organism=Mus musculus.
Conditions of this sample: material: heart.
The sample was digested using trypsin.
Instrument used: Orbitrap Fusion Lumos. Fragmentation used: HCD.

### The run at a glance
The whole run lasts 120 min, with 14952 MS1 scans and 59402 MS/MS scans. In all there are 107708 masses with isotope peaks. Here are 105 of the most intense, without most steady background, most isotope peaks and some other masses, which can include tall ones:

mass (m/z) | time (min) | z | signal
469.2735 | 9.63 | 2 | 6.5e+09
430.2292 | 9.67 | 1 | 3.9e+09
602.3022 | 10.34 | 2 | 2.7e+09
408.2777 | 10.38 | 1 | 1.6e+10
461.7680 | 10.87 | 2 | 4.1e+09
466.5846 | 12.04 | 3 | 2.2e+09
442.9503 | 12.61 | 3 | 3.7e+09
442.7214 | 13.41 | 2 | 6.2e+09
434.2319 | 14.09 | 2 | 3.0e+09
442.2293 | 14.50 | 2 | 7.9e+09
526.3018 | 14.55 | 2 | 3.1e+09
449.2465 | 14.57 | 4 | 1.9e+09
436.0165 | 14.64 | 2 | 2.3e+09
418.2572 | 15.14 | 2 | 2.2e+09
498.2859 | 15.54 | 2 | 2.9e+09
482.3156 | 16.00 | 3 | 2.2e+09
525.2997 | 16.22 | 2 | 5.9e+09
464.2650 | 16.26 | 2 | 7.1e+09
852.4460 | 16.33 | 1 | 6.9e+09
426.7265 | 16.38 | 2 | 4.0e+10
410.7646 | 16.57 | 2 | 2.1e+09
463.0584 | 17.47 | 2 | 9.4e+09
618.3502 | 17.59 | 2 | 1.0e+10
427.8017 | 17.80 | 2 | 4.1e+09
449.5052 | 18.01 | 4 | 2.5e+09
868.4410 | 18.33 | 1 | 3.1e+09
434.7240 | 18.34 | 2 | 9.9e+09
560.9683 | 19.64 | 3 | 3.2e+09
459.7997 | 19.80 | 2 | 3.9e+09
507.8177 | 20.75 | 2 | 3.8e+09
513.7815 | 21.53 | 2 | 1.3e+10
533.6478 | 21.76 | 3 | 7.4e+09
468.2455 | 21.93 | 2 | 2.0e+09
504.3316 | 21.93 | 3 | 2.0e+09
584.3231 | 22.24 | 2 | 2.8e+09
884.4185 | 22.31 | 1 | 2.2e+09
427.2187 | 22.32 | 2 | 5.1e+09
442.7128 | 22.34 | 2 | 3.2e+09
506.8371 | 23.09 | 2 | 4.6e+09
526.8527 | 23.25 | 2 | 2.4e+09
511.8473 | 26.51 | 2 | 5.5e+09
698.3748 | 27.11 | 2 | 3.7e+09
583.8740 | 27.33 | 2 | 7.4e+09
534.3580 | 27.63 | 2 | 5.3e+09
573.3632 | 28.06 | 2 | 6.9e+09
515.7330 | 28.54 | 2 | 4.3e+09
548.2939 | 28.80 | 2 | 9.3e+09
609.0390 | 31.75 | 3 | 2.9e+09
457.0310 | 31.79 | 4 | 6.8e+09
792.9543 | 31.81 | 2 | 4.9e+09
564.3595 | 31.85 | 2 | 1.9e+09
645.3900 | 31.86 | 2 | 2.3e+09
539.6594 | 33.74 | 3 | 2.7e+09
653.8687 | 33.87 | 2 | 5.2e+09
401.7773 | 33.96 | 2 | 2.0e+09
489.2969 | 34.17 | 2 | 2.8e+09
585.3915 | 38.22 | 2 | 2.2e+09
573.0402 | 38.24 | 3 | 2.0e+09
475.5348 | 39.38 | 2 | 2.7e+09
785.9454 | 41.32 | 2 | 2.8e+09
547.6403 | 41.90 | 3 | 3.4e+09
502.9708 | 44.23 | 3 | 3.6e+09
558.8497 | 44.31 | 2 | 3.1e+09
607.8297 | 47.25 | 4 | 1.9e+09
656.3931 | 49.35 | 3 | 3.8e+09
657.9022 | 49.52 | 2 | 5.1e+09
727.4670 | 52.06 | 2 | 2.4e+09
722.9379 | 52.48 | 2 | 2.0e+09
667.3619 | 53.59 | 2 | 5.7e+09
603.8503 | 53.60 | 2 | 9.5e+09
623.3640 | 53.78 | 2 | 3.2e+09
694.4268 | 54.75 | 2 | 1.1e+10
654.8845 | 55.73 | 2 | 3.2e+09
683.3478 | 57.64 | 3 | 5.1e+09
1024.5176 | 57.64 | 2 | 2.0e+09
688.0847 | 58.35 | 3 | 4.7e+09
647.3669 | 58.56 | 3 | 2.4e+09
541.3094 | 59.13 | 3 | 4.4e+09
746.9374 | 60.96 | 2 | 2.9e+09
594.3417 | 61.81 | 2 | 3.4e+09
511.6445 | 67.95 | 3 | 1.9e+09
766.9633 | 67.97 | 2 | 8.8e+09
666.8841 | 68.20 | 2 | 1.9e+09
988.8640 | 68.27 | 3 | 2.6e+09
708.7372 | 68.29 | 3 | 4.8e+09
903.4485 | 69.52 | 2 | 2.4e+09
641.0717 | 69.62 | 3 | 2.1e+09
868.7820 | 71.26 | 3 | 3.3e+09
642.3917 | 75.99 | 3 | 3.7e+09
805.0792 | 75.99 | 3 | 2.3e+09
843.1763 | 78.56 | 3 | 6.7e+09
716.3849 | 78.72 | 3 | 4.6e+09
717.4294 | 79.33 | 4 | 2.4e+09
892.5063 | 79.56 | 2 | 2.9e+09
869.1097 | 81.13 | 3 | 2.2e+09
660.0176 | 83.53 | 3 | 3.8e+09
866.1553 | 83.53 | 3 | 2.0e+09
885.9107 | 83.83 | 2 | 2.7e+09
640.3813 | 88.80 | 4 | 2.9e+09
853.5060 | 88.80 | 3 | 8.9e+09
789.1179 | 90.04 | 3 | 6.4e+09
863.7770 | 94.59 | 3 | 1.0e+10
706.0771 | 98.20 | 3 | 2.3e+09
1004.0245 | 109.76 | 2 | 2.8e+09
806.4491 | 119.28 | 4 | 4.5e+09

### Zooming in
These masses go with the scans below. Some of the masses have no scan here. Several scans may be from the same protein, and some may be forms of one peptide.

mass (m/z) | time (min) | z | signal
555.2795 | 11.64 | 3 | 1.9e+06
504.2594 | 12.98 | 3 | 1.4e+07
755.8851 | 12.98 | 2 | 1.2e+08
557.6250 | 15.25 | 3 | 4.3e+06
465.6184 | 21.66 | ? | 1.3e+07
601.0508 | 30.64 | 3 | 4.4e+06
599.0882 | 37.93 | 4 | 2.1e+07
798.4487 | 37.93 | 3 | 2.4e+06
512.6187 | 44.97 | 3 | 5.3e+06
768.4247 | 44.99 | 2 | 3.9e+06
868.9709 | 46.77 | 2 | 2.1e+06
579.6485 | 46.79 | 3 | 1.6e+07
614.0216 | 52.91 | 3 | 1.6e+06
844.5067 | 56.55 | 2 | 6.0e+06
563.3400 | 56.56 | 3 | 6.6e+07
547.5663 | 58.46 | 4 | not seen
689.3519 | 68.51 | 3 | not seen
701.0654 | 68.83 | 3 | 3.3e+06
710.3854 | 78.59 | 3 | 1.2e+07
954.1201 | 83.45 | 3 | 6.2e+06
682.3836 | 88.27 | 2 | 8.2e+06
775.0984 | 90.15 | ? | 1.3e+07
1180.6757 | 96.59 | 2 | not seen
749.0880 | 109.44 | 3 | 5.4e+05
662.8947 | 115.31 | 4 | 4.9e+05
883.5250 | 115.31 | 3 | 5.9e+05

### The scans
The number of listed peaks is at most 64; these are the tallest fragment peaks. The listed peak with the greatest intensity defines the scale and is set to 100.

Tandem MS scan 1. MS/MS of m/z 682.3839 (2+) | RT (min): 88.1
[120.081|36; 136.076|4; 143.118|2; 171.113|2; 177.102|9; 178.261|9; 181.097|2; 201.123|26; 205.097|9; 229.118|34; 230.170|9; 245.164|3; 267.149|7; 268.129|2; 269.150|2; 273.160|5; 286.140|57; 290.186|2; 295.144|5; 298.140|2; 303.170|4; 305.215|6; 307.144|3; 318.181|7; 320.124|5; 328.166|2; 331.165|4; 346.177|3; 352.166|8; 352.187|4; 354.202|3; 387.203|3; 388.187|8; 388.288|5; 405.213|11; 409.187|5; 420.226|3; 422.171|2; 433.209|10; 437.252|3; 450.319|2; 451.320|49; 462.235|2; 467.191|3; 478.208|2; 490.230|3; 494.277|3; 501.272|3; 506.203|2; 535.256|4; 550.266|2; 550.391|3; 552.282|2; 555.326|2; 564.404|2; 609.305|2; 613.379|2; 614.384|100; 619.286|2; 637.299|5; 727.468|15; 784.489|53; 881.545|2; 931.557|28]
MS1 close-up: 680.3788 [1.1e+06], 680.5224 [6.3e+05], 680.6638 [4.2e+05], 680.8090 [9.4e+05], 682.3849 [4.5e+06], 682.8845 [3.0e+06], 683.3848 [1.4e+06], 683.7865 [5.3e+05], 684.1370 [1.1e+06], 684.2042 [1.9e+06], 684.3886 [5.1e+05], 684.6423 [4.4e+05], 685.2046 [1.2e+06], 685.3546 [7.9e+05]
Putative peptide: DLGFFGIYK[+304.2071] 99%
Annotated peaks: F immonium (120.08), Y immonium (136.08), int. LG-CO (143.12), int. LG (171.11), int. GF-CO (177.10), a2 (201.12), int. GF (205.10), b2 (229.12), int. FF-CO (267.15), b3-H2O (268.13), b3 (286.14), int. FF (295.14), tag ion (305.22), int. LGF (318.18), int. GFF (352.17), a4 (405.21), int. GFFG (409.19), b4 (433.21), y1 (451.32), a6 (609.31), y2 (614.38), b6-H2O (619.29), b6 (637.30), y3 (727.47), y4 (784.49), y5 (931.56)

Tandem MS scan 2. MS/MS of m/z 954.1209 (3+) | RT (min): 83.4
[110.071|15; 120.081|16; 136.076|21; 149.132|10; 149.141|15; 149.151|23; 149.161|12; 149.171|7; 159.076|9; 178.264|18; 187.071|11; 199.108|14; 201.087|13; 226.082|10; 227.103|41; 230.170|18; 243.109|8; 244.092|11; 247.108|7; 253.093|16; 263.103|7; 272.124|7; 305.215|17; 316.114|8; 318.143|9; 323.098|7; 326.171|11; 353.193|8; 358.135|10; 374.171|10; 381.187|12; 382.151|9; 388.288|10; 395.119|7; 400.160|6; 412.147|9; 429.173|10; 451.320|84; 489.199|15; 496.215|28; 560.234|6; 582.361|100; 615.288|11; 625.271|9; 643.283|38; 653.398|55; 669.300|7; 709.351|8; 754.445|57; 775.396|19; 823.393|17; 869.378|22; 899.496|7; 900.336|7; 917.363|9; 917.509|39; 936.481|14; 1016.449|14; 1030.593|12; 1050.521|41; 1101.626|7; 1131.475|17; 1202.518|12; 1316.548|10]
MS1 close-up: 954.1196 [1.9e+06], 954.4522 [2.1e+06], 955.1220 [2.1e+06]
Putative peptide: GSVHDFPEFDANQDAEALYTAMK[+304.2071] 99%
Annotated peaks: H immonium (110.07), F immonium (120.08), Y immonium (136.08), int. DA-CO (159.08), int. DA (187.07), int. PE-CO (199.11), int. AE (201.09), int. PE (227.10), int. NQ (243.11), int. QD (244.09), int. HD (253.09), int. DF (263.10), int. AEA (272.12), tag ion (305.22), int. DAE (316.11), a4 (353.19), int. NQD (358.14), int. FPE (374.17), b4 (381.19), int. HDF (400.16), int. DANQ (429.17), y1 (451.32), int. DFPE (489.20), b5 (496.22), int. PEFDA (560.23), y2 (582.36), a6 (615.29), b6-H2O (625.27), b6 (643.28), y3 (653.40), y4 (754.45), b8 (869.38), y5-H2O (899.50), y5 (917.51), b9 (1016.45), y6 (1030.59), y7 (1101.63), b10 (1131.48), b11 (1202.52), b12 (1316.55)

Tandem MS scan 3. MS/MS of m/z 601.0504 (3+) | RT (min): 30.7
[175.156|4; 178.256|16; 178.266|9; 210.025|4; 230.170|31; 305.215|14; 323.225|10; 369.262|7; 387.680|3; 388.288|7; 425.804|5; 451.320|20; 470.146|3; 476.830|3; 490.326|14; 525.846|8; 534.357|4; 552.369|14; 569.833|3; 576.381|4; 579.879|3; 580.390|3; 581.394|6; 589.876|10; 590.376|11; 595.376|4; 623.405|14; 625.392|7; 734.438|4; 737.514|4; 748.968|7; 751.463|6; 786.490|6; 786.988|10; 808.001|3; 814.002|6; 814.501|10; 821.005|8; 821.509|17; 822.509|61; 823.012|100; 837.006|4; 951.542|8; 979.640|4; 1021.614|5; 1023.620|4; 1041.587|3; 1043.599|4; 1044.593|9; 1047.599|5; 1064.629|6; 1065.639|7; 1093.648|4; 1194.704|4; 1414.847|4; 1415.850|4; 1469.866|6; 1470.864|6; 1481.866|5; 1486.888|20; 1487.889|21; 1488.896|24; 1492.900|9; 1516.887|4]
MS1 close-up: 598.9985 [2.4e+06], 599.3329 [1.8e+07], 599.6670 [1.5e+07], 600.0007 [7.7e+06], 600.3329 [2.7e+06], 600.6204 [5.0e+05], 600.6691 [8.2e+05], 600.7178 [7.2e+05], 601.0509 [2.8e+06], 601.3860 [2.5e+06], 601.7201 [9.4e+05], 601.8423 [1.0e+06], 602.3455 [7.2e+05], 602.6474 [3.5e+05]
Putative peptide: [+304.2071]-K[+304.2071]LEAQATK[+304.2071] 99%
Annotated peaks: tag ion (305.22), b1^2 (369.26), b2^2 (425.80), y1 (451.32), b3^2 (490.33), b4^2 (525.85), y2-H2O (534.36), y2 (552.37), b5^2 (589.88), b5^2 iso1 (590.38), prec-NH3^3 (595.38), y3 (623.41), b6^2 (625.39), y4-NH3 (734.44), b1 (737.51), y4 (751.46), y5 (822.51), y6 (951.54), b3 (979.64), y7-NH3 (1047.60), y7 (1064.63), y7 iso1 (1065.64)

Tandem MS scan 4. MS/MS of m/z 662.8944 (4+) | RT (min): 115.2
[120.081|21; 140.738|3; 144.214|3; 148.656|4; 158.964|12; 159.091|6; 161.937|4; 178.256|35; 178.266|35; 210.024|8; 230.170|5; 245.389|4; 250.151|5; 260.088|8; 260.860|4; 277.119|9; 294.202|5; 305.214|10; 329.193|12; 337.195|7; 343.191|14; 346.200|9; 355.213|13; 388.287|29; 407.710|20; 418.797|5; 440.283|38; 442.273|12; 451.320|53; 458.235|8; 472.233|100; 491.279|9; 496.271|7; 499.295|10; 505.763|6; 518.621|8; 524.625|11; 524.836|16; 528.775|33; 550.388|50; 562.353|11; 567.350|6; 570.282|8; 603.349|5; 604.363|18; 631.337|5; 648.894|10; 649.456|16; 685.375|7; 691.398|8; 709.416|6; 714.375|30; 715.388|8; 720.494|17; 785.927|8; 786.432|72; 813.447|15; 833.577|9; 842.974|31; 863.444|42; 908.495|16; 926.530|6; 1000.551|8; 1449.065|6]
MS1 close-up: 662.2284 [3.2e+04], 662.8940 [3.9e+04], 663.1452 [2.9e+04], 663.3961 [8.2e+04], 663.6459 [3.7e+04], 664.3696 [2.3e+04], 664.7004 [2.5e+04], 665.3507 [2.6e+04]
Putative peptide: [+304.2071]-GELSGDFEK[+304.2071]LMLAVVK[+304.2071] 99%
Annotated peaks: F immonium (120.08), int. SGD (260.09), tag ion (305.21), y1 (451.32), b2 (491.28), y2 (550.39), b3 (604.36), y3 (649.46), b4 (691.40), int. FEK[+304.2071] (709.42), y4 (720.49), b9^2 (786.43), y5 (833.58), b10^2 (842.97), b6 (863.44), b11^2 (908.50), b13^2 (1000.55)

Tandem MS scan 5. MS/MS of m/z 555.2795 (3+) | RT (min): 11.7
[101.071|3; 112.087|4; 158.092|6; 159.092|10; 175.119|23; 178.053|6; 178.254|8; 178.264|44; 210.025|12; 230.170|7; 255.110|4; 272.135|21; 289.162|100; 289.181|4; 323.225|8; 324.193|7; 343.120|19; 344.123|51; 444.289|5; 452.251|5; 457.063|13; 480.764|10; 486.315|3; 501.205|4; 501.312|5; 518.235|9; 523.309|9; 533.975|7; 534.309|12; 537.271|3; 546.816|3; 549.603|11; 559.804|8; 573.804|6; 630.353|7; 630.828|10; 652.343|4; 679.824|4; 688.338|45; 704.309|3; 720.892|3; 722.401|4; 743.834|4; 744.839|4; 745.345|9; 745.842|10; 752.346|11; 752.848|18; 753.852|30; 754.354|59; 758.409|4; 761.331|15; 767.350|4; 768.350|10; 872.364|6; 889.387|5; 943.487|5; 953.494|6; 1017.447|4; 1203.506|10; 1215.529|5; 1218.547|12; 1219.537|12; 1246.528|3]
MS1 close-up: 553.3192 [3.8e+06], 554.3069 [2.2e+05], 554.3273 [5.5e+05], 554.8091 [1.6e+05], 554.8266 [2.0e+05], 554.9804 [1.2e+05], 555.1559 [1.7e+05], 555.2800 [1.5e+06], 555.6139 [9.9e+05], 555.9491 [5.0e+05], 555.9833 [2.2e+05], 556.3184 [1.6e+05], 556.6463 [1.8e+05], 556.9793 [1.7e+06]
Putative peptide: [+304.2071]-RGEQQGWNDNR 99%
Annotated peaks: Q immonium (101.07), R-NH3 immonium (112.09), y1-NH3 (158.09), W immonium (159.09), y1 (175.12), y2-NH3 (272.14), y2 (289.16), b3^2 (324.19), int. NDN (344.12), b5^2 (452.25), b6^2 (480.76), y4-NH3 (501.21), b2-NH3 (501.31), y4 (518.24), prec-NH3^3 (549.60), b7^2 (573.80), b3-NH3 (630.35), b8^2 (630.83), b9-NH3^2 (679.82), b9^2 (688.34), y5 (704.31), b4-NH3 (758.41), y6 (761.33), y7-NH3 (872.36), y7 (889.39), b6-NH3 (943.49), y8 (1017.45), y10 (1203.51)

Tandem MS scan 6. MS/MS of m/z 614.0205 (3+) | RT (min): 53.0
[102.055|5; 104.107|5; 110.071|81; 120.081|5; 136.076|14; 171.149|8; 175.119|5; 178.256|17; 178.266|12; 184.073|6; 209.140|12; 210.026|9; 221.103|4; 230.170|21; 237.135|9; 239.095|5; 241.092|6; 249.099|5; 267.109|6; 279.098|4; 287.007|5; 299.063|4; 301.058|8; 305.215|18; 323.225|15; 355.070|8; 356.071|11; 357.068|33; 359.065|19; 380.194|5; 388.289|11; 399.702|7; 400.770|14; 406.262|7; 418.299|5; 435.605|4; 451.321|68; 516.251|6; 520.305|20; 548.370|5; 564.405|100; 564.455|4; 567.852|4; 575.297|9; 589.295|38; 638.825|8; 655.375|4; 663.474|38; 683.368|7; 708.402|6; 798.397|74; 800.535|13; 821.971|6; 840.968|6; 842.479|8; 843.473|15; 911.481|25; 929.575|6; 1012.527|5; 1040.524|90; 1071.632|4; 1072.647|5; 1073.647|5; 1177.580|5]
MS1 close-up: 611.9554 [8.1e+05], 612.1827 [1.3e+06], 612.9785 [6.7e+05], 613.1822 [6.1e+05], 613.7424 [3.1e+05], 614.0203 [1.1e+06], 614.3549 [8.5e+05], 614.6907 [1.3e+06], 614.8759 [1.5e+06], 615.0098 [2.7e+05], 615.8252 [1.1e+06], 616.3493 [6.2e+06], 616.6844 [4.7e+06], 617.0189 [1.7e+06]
Putative peptide: [+304.2071]-TNYDIEHVIK[+304.2071] 99%
Annotated peaks: E immonium (102.06), H immonium (110.07), Y immonium (136.08), int. HV-CO (209.14), int. HV (237.14), int. EH-H2O (249.10), int. EH (267.11), int. YD (279.10), tag ion (305.22), int. IEH (380.19), y4^2 (400.77), b1 (406.26), y1 (451.32), b2 (520.31), y2 (564.41), b7^2 (589.30), b8^2 (638.83), a3 (655.38), y3 (663.47), b3 (683.37), b4 (798.40), y4 (800.54), b5 (911.48), y5 (929.58), a6 (1012.53), b6 (1040.52), b7 (1177.58)

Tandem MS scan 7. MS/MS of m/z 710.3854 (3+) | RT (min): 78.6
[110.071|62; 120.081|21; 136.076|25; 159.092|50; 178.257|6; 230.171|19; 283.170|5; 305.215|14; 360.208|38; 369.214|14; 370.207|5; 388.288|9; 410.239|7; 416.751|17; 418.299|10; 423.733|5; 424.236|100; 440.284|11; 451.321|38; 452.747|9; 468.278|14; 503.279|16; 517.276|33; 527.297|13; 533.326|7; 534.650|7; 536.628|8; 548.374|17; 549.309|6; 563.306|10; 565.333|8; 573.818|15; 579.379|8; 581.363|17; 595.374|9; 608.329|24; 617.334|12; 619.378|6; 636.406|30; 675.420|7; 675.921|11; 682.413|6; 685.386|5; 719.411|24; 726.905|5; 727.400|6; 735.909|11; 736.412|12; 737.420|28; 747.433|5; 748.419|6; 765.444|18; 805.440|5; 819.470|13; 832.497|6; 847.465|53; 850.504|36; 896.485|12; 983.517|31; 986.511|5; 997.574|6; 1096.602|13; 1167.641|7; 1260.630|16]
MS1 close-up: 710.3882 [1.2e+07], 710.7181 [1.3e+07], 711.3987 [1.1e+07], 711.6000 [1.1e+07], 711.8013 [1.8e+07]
Putative peptide: [+304.2071]-YLEHWLSMEGQK[+304.2071] 99%
Annotated peaks: H immonium (110.07), Y immonium (136.08), W immonium (159.09), tag ion (305.22), b4^2 (424.24), a1 (440.28), y1 (451.32), b1 (468.28), b5^2 (517.28), b6^2 (573.82), y2 (579.38), b2 (581.36), b7-H2O^2 (608.33), b7^2 (617.33), y3-NH3 (619.38), y3 (636.41), a3 (682.41), y4-H2O (747.43), y4-NH3 (748.42), y4 (765.44), a4 (819.47), b4 (847.47), y5 (896.49), y6 (983.52), y7 (1096.60)

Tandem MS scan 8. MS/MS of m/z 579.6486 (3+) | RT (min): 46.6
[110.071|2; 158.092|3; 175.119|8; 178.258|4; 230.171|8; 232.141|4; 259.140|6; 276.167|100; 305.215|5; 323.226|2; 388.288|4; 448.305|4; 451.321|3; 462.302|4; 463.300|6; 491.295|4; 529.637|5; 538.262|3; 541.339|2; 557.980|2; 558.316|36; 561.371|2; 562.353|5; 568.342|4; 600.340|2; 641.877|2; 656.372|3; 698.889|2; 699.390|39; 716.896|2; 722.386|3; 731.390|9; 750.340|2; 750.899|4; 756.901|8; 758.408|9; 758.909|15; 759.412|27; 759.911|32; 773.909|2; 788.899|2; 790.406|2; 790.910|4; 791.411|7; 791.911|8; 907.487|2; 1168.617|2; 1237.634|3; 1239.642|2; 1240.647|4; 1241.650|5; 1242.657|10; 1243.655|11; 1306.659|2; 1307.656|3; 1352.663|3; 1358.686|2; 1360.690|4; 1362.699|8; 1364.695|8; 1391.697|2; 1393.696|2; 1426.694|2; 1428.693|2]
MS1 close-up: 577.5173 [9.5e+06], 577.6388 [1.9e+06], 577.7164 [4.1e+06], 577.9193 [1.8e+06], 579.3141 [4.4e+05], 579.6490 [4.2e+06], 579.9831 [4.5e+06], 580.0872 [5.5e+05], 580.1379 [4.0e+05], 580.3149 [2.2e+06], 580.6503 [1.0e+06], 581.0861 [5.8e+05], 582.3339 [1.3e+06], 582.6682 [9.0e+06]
Putative peptide: [+304.2071]-WK[+304.2071]M[+15.9949]EFDTR 99%
Annotated peaks: y1-NH3 (158.09), y1 (175.12), y2-NH3 (259.14), y2 (276.17), tag ion (305.22), b2^2 (462.30), a1 (463.30), b1 (491.30), y4 (538.26), prec-CH4SO^3 (558.32), b4^2 (600.34), b6-H2O^2 (722.39), b6^2 (731.39), y6-CH4SO (750.34)

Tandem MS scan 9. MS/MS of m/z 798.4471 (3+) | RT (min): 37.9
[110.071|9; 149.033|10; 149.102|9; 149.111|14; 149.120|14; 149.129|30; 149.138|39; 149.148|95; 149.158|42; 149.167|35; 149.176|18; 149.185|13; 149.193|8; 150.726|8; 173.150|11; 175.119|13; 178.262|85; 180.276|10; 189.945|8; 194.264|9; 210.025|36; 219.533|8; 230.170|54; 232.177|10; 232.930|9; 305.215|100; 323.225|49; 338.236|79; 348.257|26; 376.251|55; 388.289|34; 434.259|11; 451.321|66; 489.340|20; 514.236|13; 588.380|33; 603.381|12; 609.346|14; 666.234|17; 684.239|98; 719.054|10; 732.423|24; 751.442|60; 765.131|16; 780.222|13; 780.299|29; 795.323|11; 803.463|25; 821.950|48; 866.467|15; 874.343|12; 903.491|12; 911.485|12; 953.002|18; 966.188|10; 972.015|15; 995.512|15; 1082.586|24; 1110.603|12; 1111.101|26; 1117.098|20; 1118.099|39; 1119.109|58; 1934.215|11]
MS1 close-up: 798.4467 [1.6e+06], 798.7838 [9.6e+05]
Putative peptide: [+304.2071]-AINEAYK[+304.2071]EDYHK[+304.2071] 99%
Annotated peaks: H immonium (110.07), tag ion (305.22), a1 (348.26), b1 (376.25), y1 (451.32), b2 (489.34), y2 (588.38), b3 (603.38), b4 (732.42), y3 (751.44), b5 (803.46), b9^2 (821.95), y4 (866.47), b10^2 (903.49), y10^2 (953.00), b11^2 (972.02), y5 (995.51)

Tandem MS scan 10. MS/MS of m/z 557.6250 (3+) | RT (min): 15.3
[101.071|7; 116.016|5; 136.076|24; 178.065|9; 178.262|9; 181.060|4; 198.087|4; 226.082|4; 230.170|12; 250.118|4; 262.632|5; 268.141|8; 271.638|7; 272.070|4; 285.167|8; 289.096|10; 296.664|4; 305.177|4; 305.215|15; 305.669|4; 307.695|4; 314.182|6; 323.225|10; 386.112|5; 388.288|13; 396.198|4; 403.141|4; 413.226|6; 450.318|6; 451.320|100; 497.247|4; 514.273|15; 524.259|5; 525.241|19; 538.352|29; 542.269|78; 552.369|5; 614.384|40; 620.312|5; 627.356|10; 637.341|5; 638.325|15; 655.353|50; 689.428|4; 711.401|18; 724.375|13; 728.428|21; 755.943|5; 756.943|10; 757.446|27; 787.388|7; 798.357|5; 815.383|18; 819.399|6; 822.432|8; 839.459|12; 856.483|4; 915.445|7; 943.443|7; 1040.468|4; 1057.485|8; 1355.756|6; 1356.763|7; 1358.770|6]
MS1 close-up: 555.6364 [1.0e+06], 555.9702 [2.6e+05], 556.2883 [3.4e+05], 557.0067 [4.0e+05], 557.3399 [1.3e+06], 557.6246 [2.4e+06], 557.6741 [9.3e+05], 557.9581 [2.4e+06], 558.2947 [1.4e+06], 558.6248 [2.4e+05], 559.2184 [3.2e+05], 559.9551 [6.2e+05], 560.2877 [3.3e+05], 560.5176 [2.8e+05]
Putative peptide: QRQEIC[+57.0215]QNYK[+304.2071] 99%
Annotated peaks: a1 (101.07), Y immonium (136.08), b4-H2O^2 (262.63), b2-NH3 (268.14), b4^2 (271.64), b2 (285.17), int. C[+57.0215]Q (289.10), tag ion (305.22), y2^2 (307.70), b3-NH3 (396.20), int. C[+57.0215]QN (403.14), b3 (413.23), y1 (451.32), a4 (514.27), b4-H2O (524.26), b4-NH3 (525.24), b4 (542.27), y2 (614.38), a5 (627.36), b5-H2O (637.34), b5-NH3 (638.33), b5 (655.35), y3-NH3 (711.40), y3 (728.43), a6 (787.39), b6-NH3 (798.36), b6 (815.38), y4-NH3 (839.46), y4 (856.48), a7 (915.45), b7 (943.44), b8-NH3 (1040.47), b8 (1057.49)

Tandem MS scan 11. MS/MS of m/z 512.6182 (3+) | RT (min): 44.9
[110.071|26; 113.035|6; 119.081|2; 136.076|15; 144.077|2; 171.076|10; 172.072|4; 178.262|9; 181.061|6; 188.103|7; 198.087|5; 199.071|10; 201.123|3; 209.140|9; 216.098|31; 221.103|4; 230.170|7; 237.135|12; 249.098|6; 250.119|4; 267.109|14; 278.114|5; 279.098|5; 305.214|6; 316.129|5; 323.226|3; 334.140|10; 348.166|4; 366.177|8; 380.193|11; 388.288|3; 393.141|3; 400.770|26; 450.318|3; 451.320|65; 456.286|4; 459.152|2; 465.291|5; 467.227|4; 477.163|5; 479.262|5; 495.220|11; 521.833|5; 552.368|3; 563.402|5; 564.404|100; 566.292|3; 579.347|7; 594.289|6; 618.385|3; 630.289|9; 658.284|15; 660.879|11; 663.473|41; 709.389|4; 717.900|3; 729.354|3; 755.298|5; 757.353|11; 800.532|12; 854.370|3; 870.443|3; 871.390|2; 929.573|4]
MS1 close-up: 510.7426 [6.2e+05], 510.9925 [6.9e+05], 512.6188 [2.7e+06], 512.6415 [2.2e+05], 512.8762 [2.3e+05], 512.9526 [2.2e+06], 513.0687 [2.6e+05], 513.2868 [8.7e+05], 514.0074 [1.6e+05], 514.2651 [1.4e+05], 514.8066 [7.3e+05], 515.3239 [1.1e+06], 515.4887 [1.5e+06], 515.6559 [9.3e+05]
Compared with scan 6, this peptide measures about 304.21 Da lighter. Shared peaks include that scan's y1, y2, y3, y4, y4^2 and y5. Moved by the same mass: that scan's b2 to 216.10.
Putative peptide: TNYDIEHVIK[+304.2071] 99%
Annotated peaks: H immonium (110.07), Y immonium (136.08), a2 (188.10), b2-H2O (198.09), b2-NH3 (199.07), int. HV-CO (209.14), b2 (216.10), int. HV (237.14), int. EH-H2O (249.10), int. NY-CO (250.12), int. EH (267.11), int. NY (278.11), int. YD (279.10), tag ion (305.21), int. EHV-H2O (348.17), int. EHV (366.18), int. IEH (380.19), int. NYD (393.14), y4^2 (400.77), y1 (451.32), y5-H2O^2 (456.29), y5^2 (465.29), b4-NH3 (477.16), int. IEHV (479.26), int. DIEH (495.22), y6^2 (521.83), y2 (564.40), y7^2 (579.35), y8^2 (660.88), y3 (663.47), y9-NH3^2 (709.39), y9^2 (717.90), y4 (800.53), y5 (929.57)

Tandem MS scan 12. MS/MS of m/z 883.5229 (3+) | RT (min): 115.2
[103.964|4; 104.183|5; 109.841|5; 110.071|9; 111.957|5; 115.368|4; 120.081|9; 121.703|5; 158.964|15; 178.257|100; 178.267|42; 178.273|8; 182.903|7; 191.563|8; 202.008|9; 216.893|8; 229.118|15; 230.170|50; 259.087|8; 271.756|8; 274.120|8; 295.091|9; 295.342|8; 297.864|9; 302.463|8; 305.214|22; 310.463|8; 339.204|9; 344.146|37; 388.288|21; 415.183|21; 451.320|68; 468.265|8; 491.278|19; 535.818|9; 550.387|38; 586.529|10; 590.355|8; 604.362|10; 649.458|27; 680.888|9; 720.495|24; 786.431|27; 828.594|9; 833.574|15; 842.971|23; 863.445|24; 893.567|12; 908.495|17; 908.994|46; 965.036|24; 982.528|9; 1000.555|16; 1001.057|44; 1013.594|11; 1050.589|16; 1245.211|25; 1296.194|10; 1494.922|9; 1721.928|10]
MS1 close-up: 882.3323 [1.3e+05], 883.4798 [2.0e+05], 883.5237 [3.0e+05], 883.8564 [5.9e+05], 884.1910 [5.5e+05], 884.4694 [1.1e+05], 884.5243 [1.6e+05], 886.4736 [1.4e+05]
Same neutral mass as scan 4, at another charge and at about the same time. Recurring here: that scan's b10^2, b11^2, b13^2, y1, y2, y3, y4 and y5.
Putative peptide: [+304.2071]-GELSGDFEK[+304.2071]LMLAVVK[+304.2071] 99%
Annotated peaks: F immonium (120.08), tag ion (305.21), y1 (451.32), b2 (491.28), y2 (550.39), b3 (604.36), y3 (649.46), y4 (720.50), b9^2 (786.43), y5 (833.57), b10^2 (842.97), b6 (863.45), y10^2 (893.57), b11^2 (908.50), b12^2 (965.04), b13^2 (1000.56)

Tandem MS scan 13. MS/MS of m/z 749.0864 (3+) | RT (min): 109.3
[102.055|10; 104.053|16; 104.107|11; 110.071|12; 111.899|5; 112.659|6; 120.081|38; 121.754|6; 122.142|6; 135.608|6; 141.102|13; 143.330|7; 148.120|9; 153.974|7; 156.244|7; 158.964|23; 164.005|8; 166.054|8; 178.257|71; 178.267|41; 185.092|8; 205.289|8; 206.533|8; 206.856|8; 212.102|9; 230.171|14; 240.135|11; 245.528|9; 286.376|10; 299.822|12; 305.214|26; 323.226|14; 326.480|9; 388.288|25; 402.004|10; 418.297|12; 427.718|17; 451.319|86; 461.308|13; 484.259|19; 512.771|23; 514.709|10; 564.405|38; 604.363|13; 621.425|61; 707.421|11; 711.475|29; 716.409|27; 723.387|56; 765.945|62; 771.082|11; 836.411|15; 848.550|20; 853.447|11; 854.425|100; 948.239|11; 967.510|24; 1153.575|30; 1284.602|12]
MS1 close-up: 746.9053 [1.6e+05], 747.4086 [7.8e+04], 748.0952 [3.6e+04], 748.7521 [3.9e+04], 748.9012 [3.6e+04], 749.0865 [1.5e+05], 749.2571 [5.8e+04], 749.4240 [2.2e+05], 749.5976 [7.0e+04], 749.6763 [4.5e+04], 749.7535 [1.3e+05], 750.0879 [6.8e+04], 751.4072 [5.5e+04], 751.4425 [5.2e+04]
Putative peptide: [+304.2071]-STETMIGEMINLGLK[+304.2071] 99%
Annotated peaks: E immonium (102.06), M immonium (104.05), tag ion (305.21), y1 (451.32), y2 (564.41), y3 (621.43), b4 (723.39), b5-H2O (836.41), y5 (848.55), b5 (854.43), b6 (967.51), b8 (1153.58)

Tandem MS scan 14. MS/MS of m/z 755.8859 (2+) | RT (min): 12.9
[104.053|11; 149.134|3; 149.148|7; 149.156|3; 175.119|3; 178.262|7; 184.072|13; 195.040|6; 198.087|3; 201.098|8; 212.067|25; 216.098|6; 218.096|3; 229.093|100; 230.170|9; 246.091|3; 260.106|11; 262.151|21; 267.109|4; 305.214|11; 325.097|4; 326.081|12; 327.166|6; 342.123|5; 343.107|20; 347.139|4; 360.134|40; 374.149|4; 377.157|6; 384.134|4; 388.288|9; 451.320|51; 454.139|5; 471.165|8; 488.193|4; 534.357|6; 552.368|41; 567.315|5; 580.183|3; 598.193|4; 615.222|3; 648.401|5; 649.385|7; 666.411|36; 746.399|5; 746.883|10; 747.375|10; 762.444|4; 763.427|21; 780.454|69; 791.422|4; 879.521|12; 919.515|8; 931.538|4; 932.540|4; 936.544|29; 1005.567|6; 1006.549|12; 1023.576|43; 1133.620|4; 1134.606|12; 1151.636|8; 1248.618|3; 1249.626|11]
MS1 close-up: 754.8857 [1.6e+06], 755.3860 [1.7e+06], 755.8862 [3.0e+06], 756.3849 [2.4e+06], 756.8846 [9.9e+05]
Putative peptide: NNMQSGVNNTK[+304.2071] 99%
Annotated peaks: M immonium (104.05), int. QS-H2O (198.09), a2 (201.10), b2-NH3 (212.07), int. QS (216.10), int. NM-CO (218.10), b2 (229.09), int. NM (246.09), int. MQ (260.11), tag ion (305.21), b3-H2O (342.12), b3-NH3 (343.11), int. MQS (347.14), b3 (360.13), int. NMQ (374.15), y1 (451.32), b4-NH3 (471.17), b4 (488.19), y2-H2O (534.36), y2 (552.37), y8-H2O^2 (567.32), b6-NH3 (615.22), y3-H2O (648.40), y3-NH3 (649.39), y3 (666.41), prec-H2O^2 (746.88), prec-NH3^2 (747.38), y4-H2O (762.44), y4-NH3 (763.43), y4 (780.45), y5 (879.52), y6-NH3 (919.52), y6 (936.54), y7-H2O (1005.57), y7-NH3 (1006.55), y7 (1023.58), y8-H2O (1133.62), y8-NH3 (1134.61), y8 (1151.64)

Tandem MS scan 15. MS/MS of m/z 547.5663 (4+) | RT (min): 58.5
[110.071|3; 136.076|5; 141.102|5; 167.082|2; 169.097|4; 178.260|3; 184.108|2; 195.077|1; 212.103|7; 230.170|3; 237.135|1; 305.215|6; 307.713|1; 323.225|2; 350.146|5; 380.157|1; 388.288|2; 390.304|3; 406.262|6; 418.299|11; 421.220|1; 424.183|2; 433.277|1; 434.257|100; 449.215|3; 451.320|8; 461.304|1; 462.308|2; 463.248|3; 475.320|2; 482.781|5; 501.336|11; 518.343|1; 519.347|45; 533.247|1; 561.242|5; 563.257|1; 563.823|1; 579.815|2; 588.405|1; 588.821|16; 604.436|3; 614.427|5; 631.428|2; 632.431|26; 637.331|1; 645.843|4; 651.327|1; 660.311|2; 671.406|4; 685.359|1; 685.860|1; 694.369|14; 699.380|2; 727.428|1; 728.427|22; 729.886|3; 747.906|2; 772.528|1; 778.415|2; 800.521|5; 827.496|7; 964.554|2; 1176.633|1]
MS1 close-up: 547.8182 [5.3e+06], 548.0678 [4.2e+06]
Putative peptide: [+304.2071]-ITLPAPNPDHVGGYK[+304.2071] 99%
Annotated peaks: H immonium (110.07), Y immonium (136.08), int. PA-CO (141.10), int. PA (169.10), int. PN-CO (184.11), int. PN (212.10), int. HV (237.14), tag ion (305.22), int. PDH (350.15), a1 (390.30), b1 (418.30), int. PNPD (424.18), int. PDHV (449.22), y1 (451.32), y10^3 (463.25), y6^2 (482.78), b2-H2O (501.34), b2 (519.35), int. PNPDH (561.24), int. PDHVGG (563.26), y8-H2O^2 (579.82), y8^2 (588.82), a3 (604.44), b3 (632.43), y9-NH3^2 (637.33), y9^2 (645.84), int. PNPDHV (660.31), y3 (671.41), y10-H2O^2 (685.36), y10-NH3^2 (685.86), y10^2 (694.37), y4 (728.43), y11^2 (729.89), a5 (772.53), y12^2 (778.42), b5 (800.52), y5 (827.50), y6 (964.55), y8 (1176.63)

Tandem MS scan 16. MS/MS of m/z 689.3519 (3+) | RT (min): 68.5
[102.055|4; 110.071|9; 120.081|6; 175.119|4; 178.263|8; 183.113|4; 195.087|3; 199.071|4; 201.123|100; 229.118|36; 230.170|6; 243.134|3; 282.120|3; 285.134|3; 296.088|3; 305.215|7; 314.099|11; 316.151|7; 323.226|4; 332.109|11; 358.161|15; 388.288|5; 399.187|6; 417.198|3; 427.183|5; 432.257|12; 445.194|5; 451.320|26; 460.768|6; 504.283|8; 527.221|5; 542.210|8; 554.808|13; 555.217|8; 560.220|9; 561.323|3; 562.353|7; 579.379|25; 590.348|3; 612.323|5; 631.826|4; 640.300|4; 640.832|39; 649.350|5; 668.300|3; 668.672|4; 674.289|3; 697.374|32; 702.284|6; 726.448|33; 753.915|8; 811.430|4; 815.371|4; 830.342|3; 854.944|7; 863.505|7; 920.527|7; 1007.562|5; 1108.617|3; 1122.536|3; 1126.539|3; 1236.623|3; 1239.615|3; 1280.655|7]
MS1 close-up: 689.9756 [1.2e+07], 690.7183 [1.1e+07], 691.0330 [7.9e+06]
Putative peptide: DLESDIIGDTSGHFQK[+304.2071] 99%
Annotated peaks: E immonium (102.06), H immonium (110.07), F immonium (120.08), int. GH (195.09), a2 (201.12), b2 (229.12), int. LE (243.13), int. SGH (282.12), int. HF (285.13), tag ion (305.22), int. ESD-H2O (314.10), int. SDI (316.15), int. ESD (332.11), b3 (358.16), a4 (417.20), b4-H2O (427.18), y4^2 (432.26), b4 (445.19), y1 (451.32), y5^2 (460.77), y6^2 (504.28), b5-H2O (542.21), y7^2 (554.81), b5 (560.22), y2-NH3 (562.35), y2 (579.38), y8^2 (612.32), y9-H2O^2 (631.83), y9^2 (640.83), y10^2 (697.37), y3 (726.45), y11^2 (753.92), y12^2 (811.43), y13^2 (854.94), y4 (863.51), y5 (920.53), y6 (1007.56), y7 (1108.62), y9 (1280.66)

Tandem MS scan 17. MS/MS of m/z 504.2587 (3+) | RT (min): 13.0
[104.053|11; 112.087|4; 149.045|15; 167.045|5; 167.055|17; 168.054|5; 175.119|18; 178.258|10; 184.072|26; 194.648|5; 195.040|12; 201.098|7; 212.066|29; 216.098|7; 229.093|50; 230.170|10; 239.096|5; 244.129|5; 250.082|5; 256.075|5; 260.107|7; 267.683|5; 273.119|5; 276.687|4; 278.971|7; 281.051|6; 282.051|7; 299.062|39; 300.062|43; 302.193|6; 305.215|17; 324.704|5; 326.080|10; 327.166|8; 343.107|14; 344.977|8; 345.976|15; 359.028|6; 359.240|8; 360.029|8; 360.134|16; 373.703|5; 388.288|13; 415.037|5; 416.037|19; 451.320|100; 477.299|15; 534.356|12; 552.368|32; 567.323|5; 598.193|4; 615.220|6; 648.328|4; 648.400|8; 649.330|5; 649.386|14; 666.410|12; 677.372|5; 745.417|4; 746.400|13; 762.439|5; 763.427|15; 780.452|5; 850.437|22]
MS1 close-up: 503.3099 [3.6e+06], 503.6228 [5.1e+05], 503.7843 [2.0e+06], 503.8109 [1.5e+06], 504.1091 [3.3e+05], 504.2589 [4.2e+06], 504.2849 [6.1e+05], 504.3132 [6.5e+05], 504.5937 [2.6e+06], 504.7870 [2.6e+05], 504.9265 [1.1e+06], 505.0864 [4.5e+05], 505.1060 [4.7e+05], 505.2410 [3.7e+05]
Same neutral mass as scan 14, in a different charge state and at about the same time. Recurring here: that scan's b2, b3, y1, y2, y3 and y4.
Putative peptide: NNMQSGVNNTK[+304.2071] 99%
Annotated peaks: M immonium (104.05), a2 (201.10), b2-NH3 (212.07), int. QS (216.10), b2 (229.09), int. SGV (244.13), int. MQ (260.11), y2-H2O^2 (267.68), int. QSG (273.12), y2^2 (276.69), tag ion (305.22), y3-H2O^2 (324.70), b3-NH3 (343.11), b3 (360.13), y1 (451.32), y2-H2O (534.36), y2 (552.37), b6-NH3 (615.22), y3-H2O (648.40), y3-NH3 (649.39), y3 (666.41), y4-H2O (762.44), y4-NH3 (763.43), y4 (780.45)

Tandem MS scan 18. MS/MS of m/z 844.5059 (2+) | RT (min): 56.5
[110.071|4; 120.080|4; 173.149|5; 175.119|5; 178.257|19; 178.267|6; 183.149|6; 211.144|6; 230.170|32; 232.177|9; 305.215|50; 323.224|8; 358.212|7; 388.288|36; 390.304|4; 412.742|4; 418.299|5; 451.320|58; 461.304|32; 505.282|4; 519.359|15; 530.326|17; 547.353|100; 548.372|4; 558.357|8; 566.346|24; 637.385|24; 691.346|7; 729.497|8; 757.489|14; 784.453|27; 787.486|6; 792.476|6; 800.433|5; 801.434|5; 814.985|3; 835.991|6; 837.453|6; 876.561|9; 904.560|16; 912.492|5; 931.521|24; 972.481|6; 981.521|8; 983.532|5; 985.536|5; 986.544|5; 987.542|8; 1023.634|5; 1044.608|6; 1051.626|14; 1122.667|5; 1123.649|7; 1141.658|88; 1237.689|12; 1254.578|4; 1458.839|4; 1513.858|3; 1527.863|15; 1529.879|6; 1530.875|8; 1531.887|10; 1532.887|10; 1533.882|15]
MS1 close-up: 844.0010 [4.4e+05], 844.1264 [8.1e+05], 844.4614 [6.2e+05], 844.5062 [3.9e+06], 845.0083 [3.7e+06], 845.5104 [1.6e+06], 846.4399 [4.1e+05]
Putative peptide: NK[+304.2071]PLFFADK[+304.2071] 99%
Annotated peaks: F immonium (120.08), int. PL-CO (183.15), int. PL (211.14), tag ion (305.22), int. PLF (358.21), y1 (451.32), int. PLFF (505.28), a2 (519.36), b2-NH3 (530.33), b2 (547.35), y2 (566.35), y3 (637.39), int. PLFFAD (691.35), a4 (729.50), b4 (757.49), y4 (784.45), y8^2 (787.49), prec-NH3^2 (835.99), a5 (876.56), b5 (904.56), y5 (931.52), a6 (1023.63), y6 (1044.61), b6 (1051.63), b7 (1122.67), y7-H2O (1123.65), y7 (1141.66), b8 (1237.69)

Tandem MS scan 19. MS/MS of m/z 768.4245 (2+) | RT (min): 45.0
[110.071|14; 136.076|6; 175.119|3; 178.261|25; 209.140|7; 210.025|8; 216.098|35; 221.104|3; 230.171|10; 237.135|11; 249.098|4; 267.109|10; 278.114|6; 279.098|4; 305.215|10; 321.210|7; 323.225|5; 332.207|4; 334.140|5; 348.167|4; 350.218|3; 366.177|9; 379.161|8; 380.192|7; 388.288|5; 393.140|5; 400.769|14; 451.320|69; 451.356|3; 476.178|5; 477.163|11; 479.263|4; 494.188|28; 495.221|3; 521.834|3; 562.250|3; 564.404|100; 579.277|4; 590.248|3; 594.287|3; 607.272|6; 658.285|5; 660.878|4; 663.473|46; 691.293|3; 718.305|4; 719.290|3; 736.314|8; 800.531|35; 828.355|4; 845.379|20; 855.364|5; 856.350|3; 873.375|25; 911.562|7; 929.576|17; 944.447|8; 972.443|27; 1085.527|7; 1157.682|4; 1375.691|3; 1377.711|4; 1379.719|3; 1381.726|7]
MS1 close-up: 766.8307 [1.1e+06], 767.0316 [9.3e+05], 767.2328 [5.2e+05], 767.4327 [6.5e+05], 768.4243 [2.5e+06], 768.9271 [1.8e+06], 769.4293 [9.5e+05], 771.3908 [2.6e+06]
Same neutral mass as scan 11, in a different charge state and at about the same time. The peaks in common include that scan's b2, y1, y2, y3, y4, y5, y6^2 and y8^2.
Putative peptide: TNYDIEHVIK[+304.2071] 99%
Annotated peaks: H immonium (110.07), Y immonium (136.08), int. HV-CO (209.14), b2 (216.10), int. HV (237.14), int. EH-H2O (249.10), int. EH (267.11), int. NY (278.11), int. YD (279.10), tag ion (305.22), int. EHV-H2O (348.17), int. HVI (350.22), int. EHV (366.18), b3 (379.16), int. IEH (380.19), int. NYD (393.14), y1 (451.32), b4-H2O (476.18), b4-NH3 (477.16), int. IEHV (479.26), b4 (494.19), int. DIEH (495.22), y6^2 (521.83), y2 (564.40), a5 (579.28), b5-NH3 (590.25), b5 (607.27), y8^2 (660.88), y3 (663.47), b6-H2O (718.31), b6-NH3 (719.29), b6 (736.31), y4 (800.53), a7 (845.38), b7-H2O (855.36), b7-NH3 (856.35), b7 (873.38), y5-H2O (911.56), y5 (929.58), a8 (944.45), b8 (972.44), b9 (1085.53), y7 (1157.68)

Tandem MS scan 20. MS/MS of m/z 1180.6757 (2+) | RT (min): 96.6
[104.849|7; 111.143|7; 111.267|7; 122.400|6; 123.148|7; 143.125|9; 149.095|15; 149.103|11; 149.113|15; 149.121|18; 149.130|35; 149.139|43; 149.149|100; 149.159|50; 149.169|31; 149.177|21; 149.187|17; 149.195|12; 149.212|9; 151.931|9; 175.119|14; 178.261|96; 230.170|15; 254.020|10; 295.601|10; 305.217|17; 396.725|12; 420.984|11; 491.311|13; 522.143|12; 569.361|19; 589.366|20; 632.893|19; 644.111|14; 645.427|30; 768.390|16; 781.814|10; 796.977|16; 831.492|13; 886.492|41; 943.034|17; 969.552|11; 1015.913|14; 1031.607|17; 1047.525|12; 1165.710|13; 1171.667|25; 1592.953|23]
Putative peptide: [+304.2071]-GFGSDK[+304.2071]ESILELITSR 90%
Annotated peaks: y1 (175.12), tag ion (305.22), y5 (589.37), b5 (768.39), y11^2 (796.98), y7 (831.49), b11^2 (886.49), b12^2 (943.03), y9 (1031.61), prec-H2O^2 (1171.67), y11 (1592.95)

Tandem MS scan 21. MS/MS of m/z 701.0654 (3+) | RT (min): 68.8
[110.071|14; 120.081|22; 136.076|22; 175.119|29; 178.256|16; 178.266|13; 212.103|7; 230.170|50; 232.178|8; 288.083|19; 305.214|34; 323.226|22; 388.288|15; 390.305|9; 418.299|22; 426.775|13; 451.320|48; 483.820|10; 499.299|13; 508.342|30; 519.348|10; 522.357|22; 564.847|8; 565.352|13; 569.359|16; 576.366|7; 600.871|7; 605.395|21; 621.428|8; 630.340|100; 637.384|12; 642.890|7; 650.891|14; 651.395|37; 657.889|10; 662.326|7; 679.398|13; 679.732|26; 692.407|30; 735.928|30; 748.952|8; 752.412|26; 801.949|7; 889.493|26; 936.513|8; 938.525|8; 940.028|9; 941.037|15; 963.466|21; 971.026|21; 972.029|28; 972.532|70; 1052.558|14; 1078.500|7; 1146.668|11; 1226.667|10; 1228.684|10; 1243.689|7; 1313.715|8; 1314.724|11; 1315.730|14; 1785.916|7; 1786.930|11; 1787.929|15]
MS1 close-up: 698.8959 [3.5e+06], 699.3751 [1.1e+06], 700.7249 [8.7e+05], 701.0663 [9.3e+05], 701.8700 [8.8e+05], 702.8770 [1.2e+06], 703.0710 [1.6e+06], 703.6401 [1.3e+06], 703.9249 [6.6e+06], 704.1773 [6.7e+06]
Putative peptide: [+304.2071]-LTGPSEYLNNSLGK[+304.2071] 95%
Annotated peaks: Y immonium (136.08), tag ion (305.21), a1 (390.31), b1 (418.30), y1 (451.32), y2 (508.34), b2 (519.35), b3 (576.37), y3 (621.43), b6 (889.49), b7 (1052.56)
Likely interfering peptide: [+304.2071]-LTAK[+304.2071]DFADMPNLR, 3+, precursor 700.73. Ions: y1 (175.12), y4 (499.30), y5 (630.34), y8 (963.47), y9 (1078.50)

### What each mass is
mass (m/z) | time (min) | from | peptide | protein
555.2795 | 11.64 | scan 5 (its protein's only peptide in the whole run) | [+304.2071]-RGEQQGWNDNR | Habp4 (rests on one peptide)
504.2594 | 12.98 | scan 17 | NNMQSGVNNTK[+304.2071] | Ndufs4
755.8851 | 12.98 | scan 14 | NNMQSGVNNTK[+304.2071] | Ndufs4
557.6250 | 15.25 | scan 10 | QRQEIC[+57.0215]QNYK[+304.2071] | Anxa6
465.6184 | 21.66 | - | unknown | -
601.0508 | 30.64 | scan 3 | [+304.2071]-K[+304.2071]LEAQATK[+304.2071] | Synm
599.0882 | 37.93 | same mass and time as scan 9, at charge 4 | [+304.2071]-AINEAYK[+304.2071]EDYHK[+304.2071] | Anxa6
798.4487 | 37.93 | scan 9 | [+304.2071]-AINEAYK[+304.2071]EDYHK[+304.2071] | Anxa6
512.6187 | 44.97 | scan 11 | TNYDIEHVIK[+304.2071] | Anxa6
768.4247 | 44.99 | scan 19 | TNYDIEHVIK[+304.2071] | Anxa6
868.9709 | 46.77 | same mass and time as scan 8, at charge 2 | [+304.2071]-WK[+304.2071]M[+15.9949]EFDTR | Ndufs4
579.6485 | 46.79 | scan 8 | [+304.2071]-WK[+304.2071]M[+15.9949]EFDTR | Ndufs4
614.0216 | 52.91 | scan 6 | [+304.2071]-TNYDIEHVIK[+304.2071] | Anxa6
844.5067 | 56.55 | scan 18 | NK[+304.2071]PLFFADK[+304.2071] | Anxa6
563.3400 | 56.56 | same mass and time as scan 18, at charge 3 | NK[+304.2071]PLFFADK[+304.2071] | Anxa6
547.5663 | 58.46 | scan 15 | [+304.2071]-ITLPAPNPDHVGGYK[+304.2071] | Slc25a13
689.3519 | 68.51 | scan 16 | DLESDIIGDTSGHFQK[+304.2071] | Anxa6
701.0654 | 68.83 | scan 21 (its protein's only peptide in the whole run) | [+304.2071]-LTGPSEYLNNSLGK[+304.2071] | Fgd5 (rests on one peptide)
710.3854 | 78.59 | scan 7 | [+304.2071]-YLEHWLSMEGQK[+304.2071] | Pck2
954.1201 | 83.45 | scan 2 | GSVHDFPEFDANQDAEALYTAMK[+304.2071] | Anxa6
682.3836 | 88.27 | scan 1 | DLGFFGIYK[+304.2071] | Slc25a13
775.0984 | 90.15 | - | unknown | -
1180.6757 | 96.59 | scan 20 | [+304.2071]-GFGSDK[+304.2071]ESILELITSR | Anxa6
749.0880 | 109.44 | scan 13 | [+304.2071]-STETMIGEMINLGLK[+304.2071] | Synm
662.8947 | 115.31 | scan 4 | [+304.2071]-GELSGDFEK[+304.2071]LMLAVVK[+304.2071] | Anxa6
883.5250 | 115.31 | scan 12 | [+304.2071]-GELSGDFEK[+304.2071]LMLAVVK[+304.2071] | Anxa6

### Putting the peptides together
- Scans 1 and 15: 2 peptides of Electrogenic aspartate/glutamate antiporter SLC25A13, mitochondrial (Slc25a13, Q9QXX4). These scans cover residues 477-485 and 628-642 of its 676 residues.
- Scans 2, 4, 6, 9, 10, 11, 12, 16, 18, 19 and 20: 8 peptides of Annexin A6 (Anxa6, P14824). These scans cover residues 12-50, 54-63, 141-156, 232-247, 472-483, 570-579 and 599-607 of its 673 residues.
- Scans 3 and 13: 2 peptides of Synemin (Synm, Q70IV5). These scans cover residues 500-507 and 723-737 of its 1561 residues.
- Scans 8, 14 and 17: 2 peptides of NADH dehydrogenase [ubiquinone] iron-sulfur protein 4, mitochondrial (Ndufs4, Q9CXZ1). These scans cover residues 85-95 and 97-104 of its 175 residues.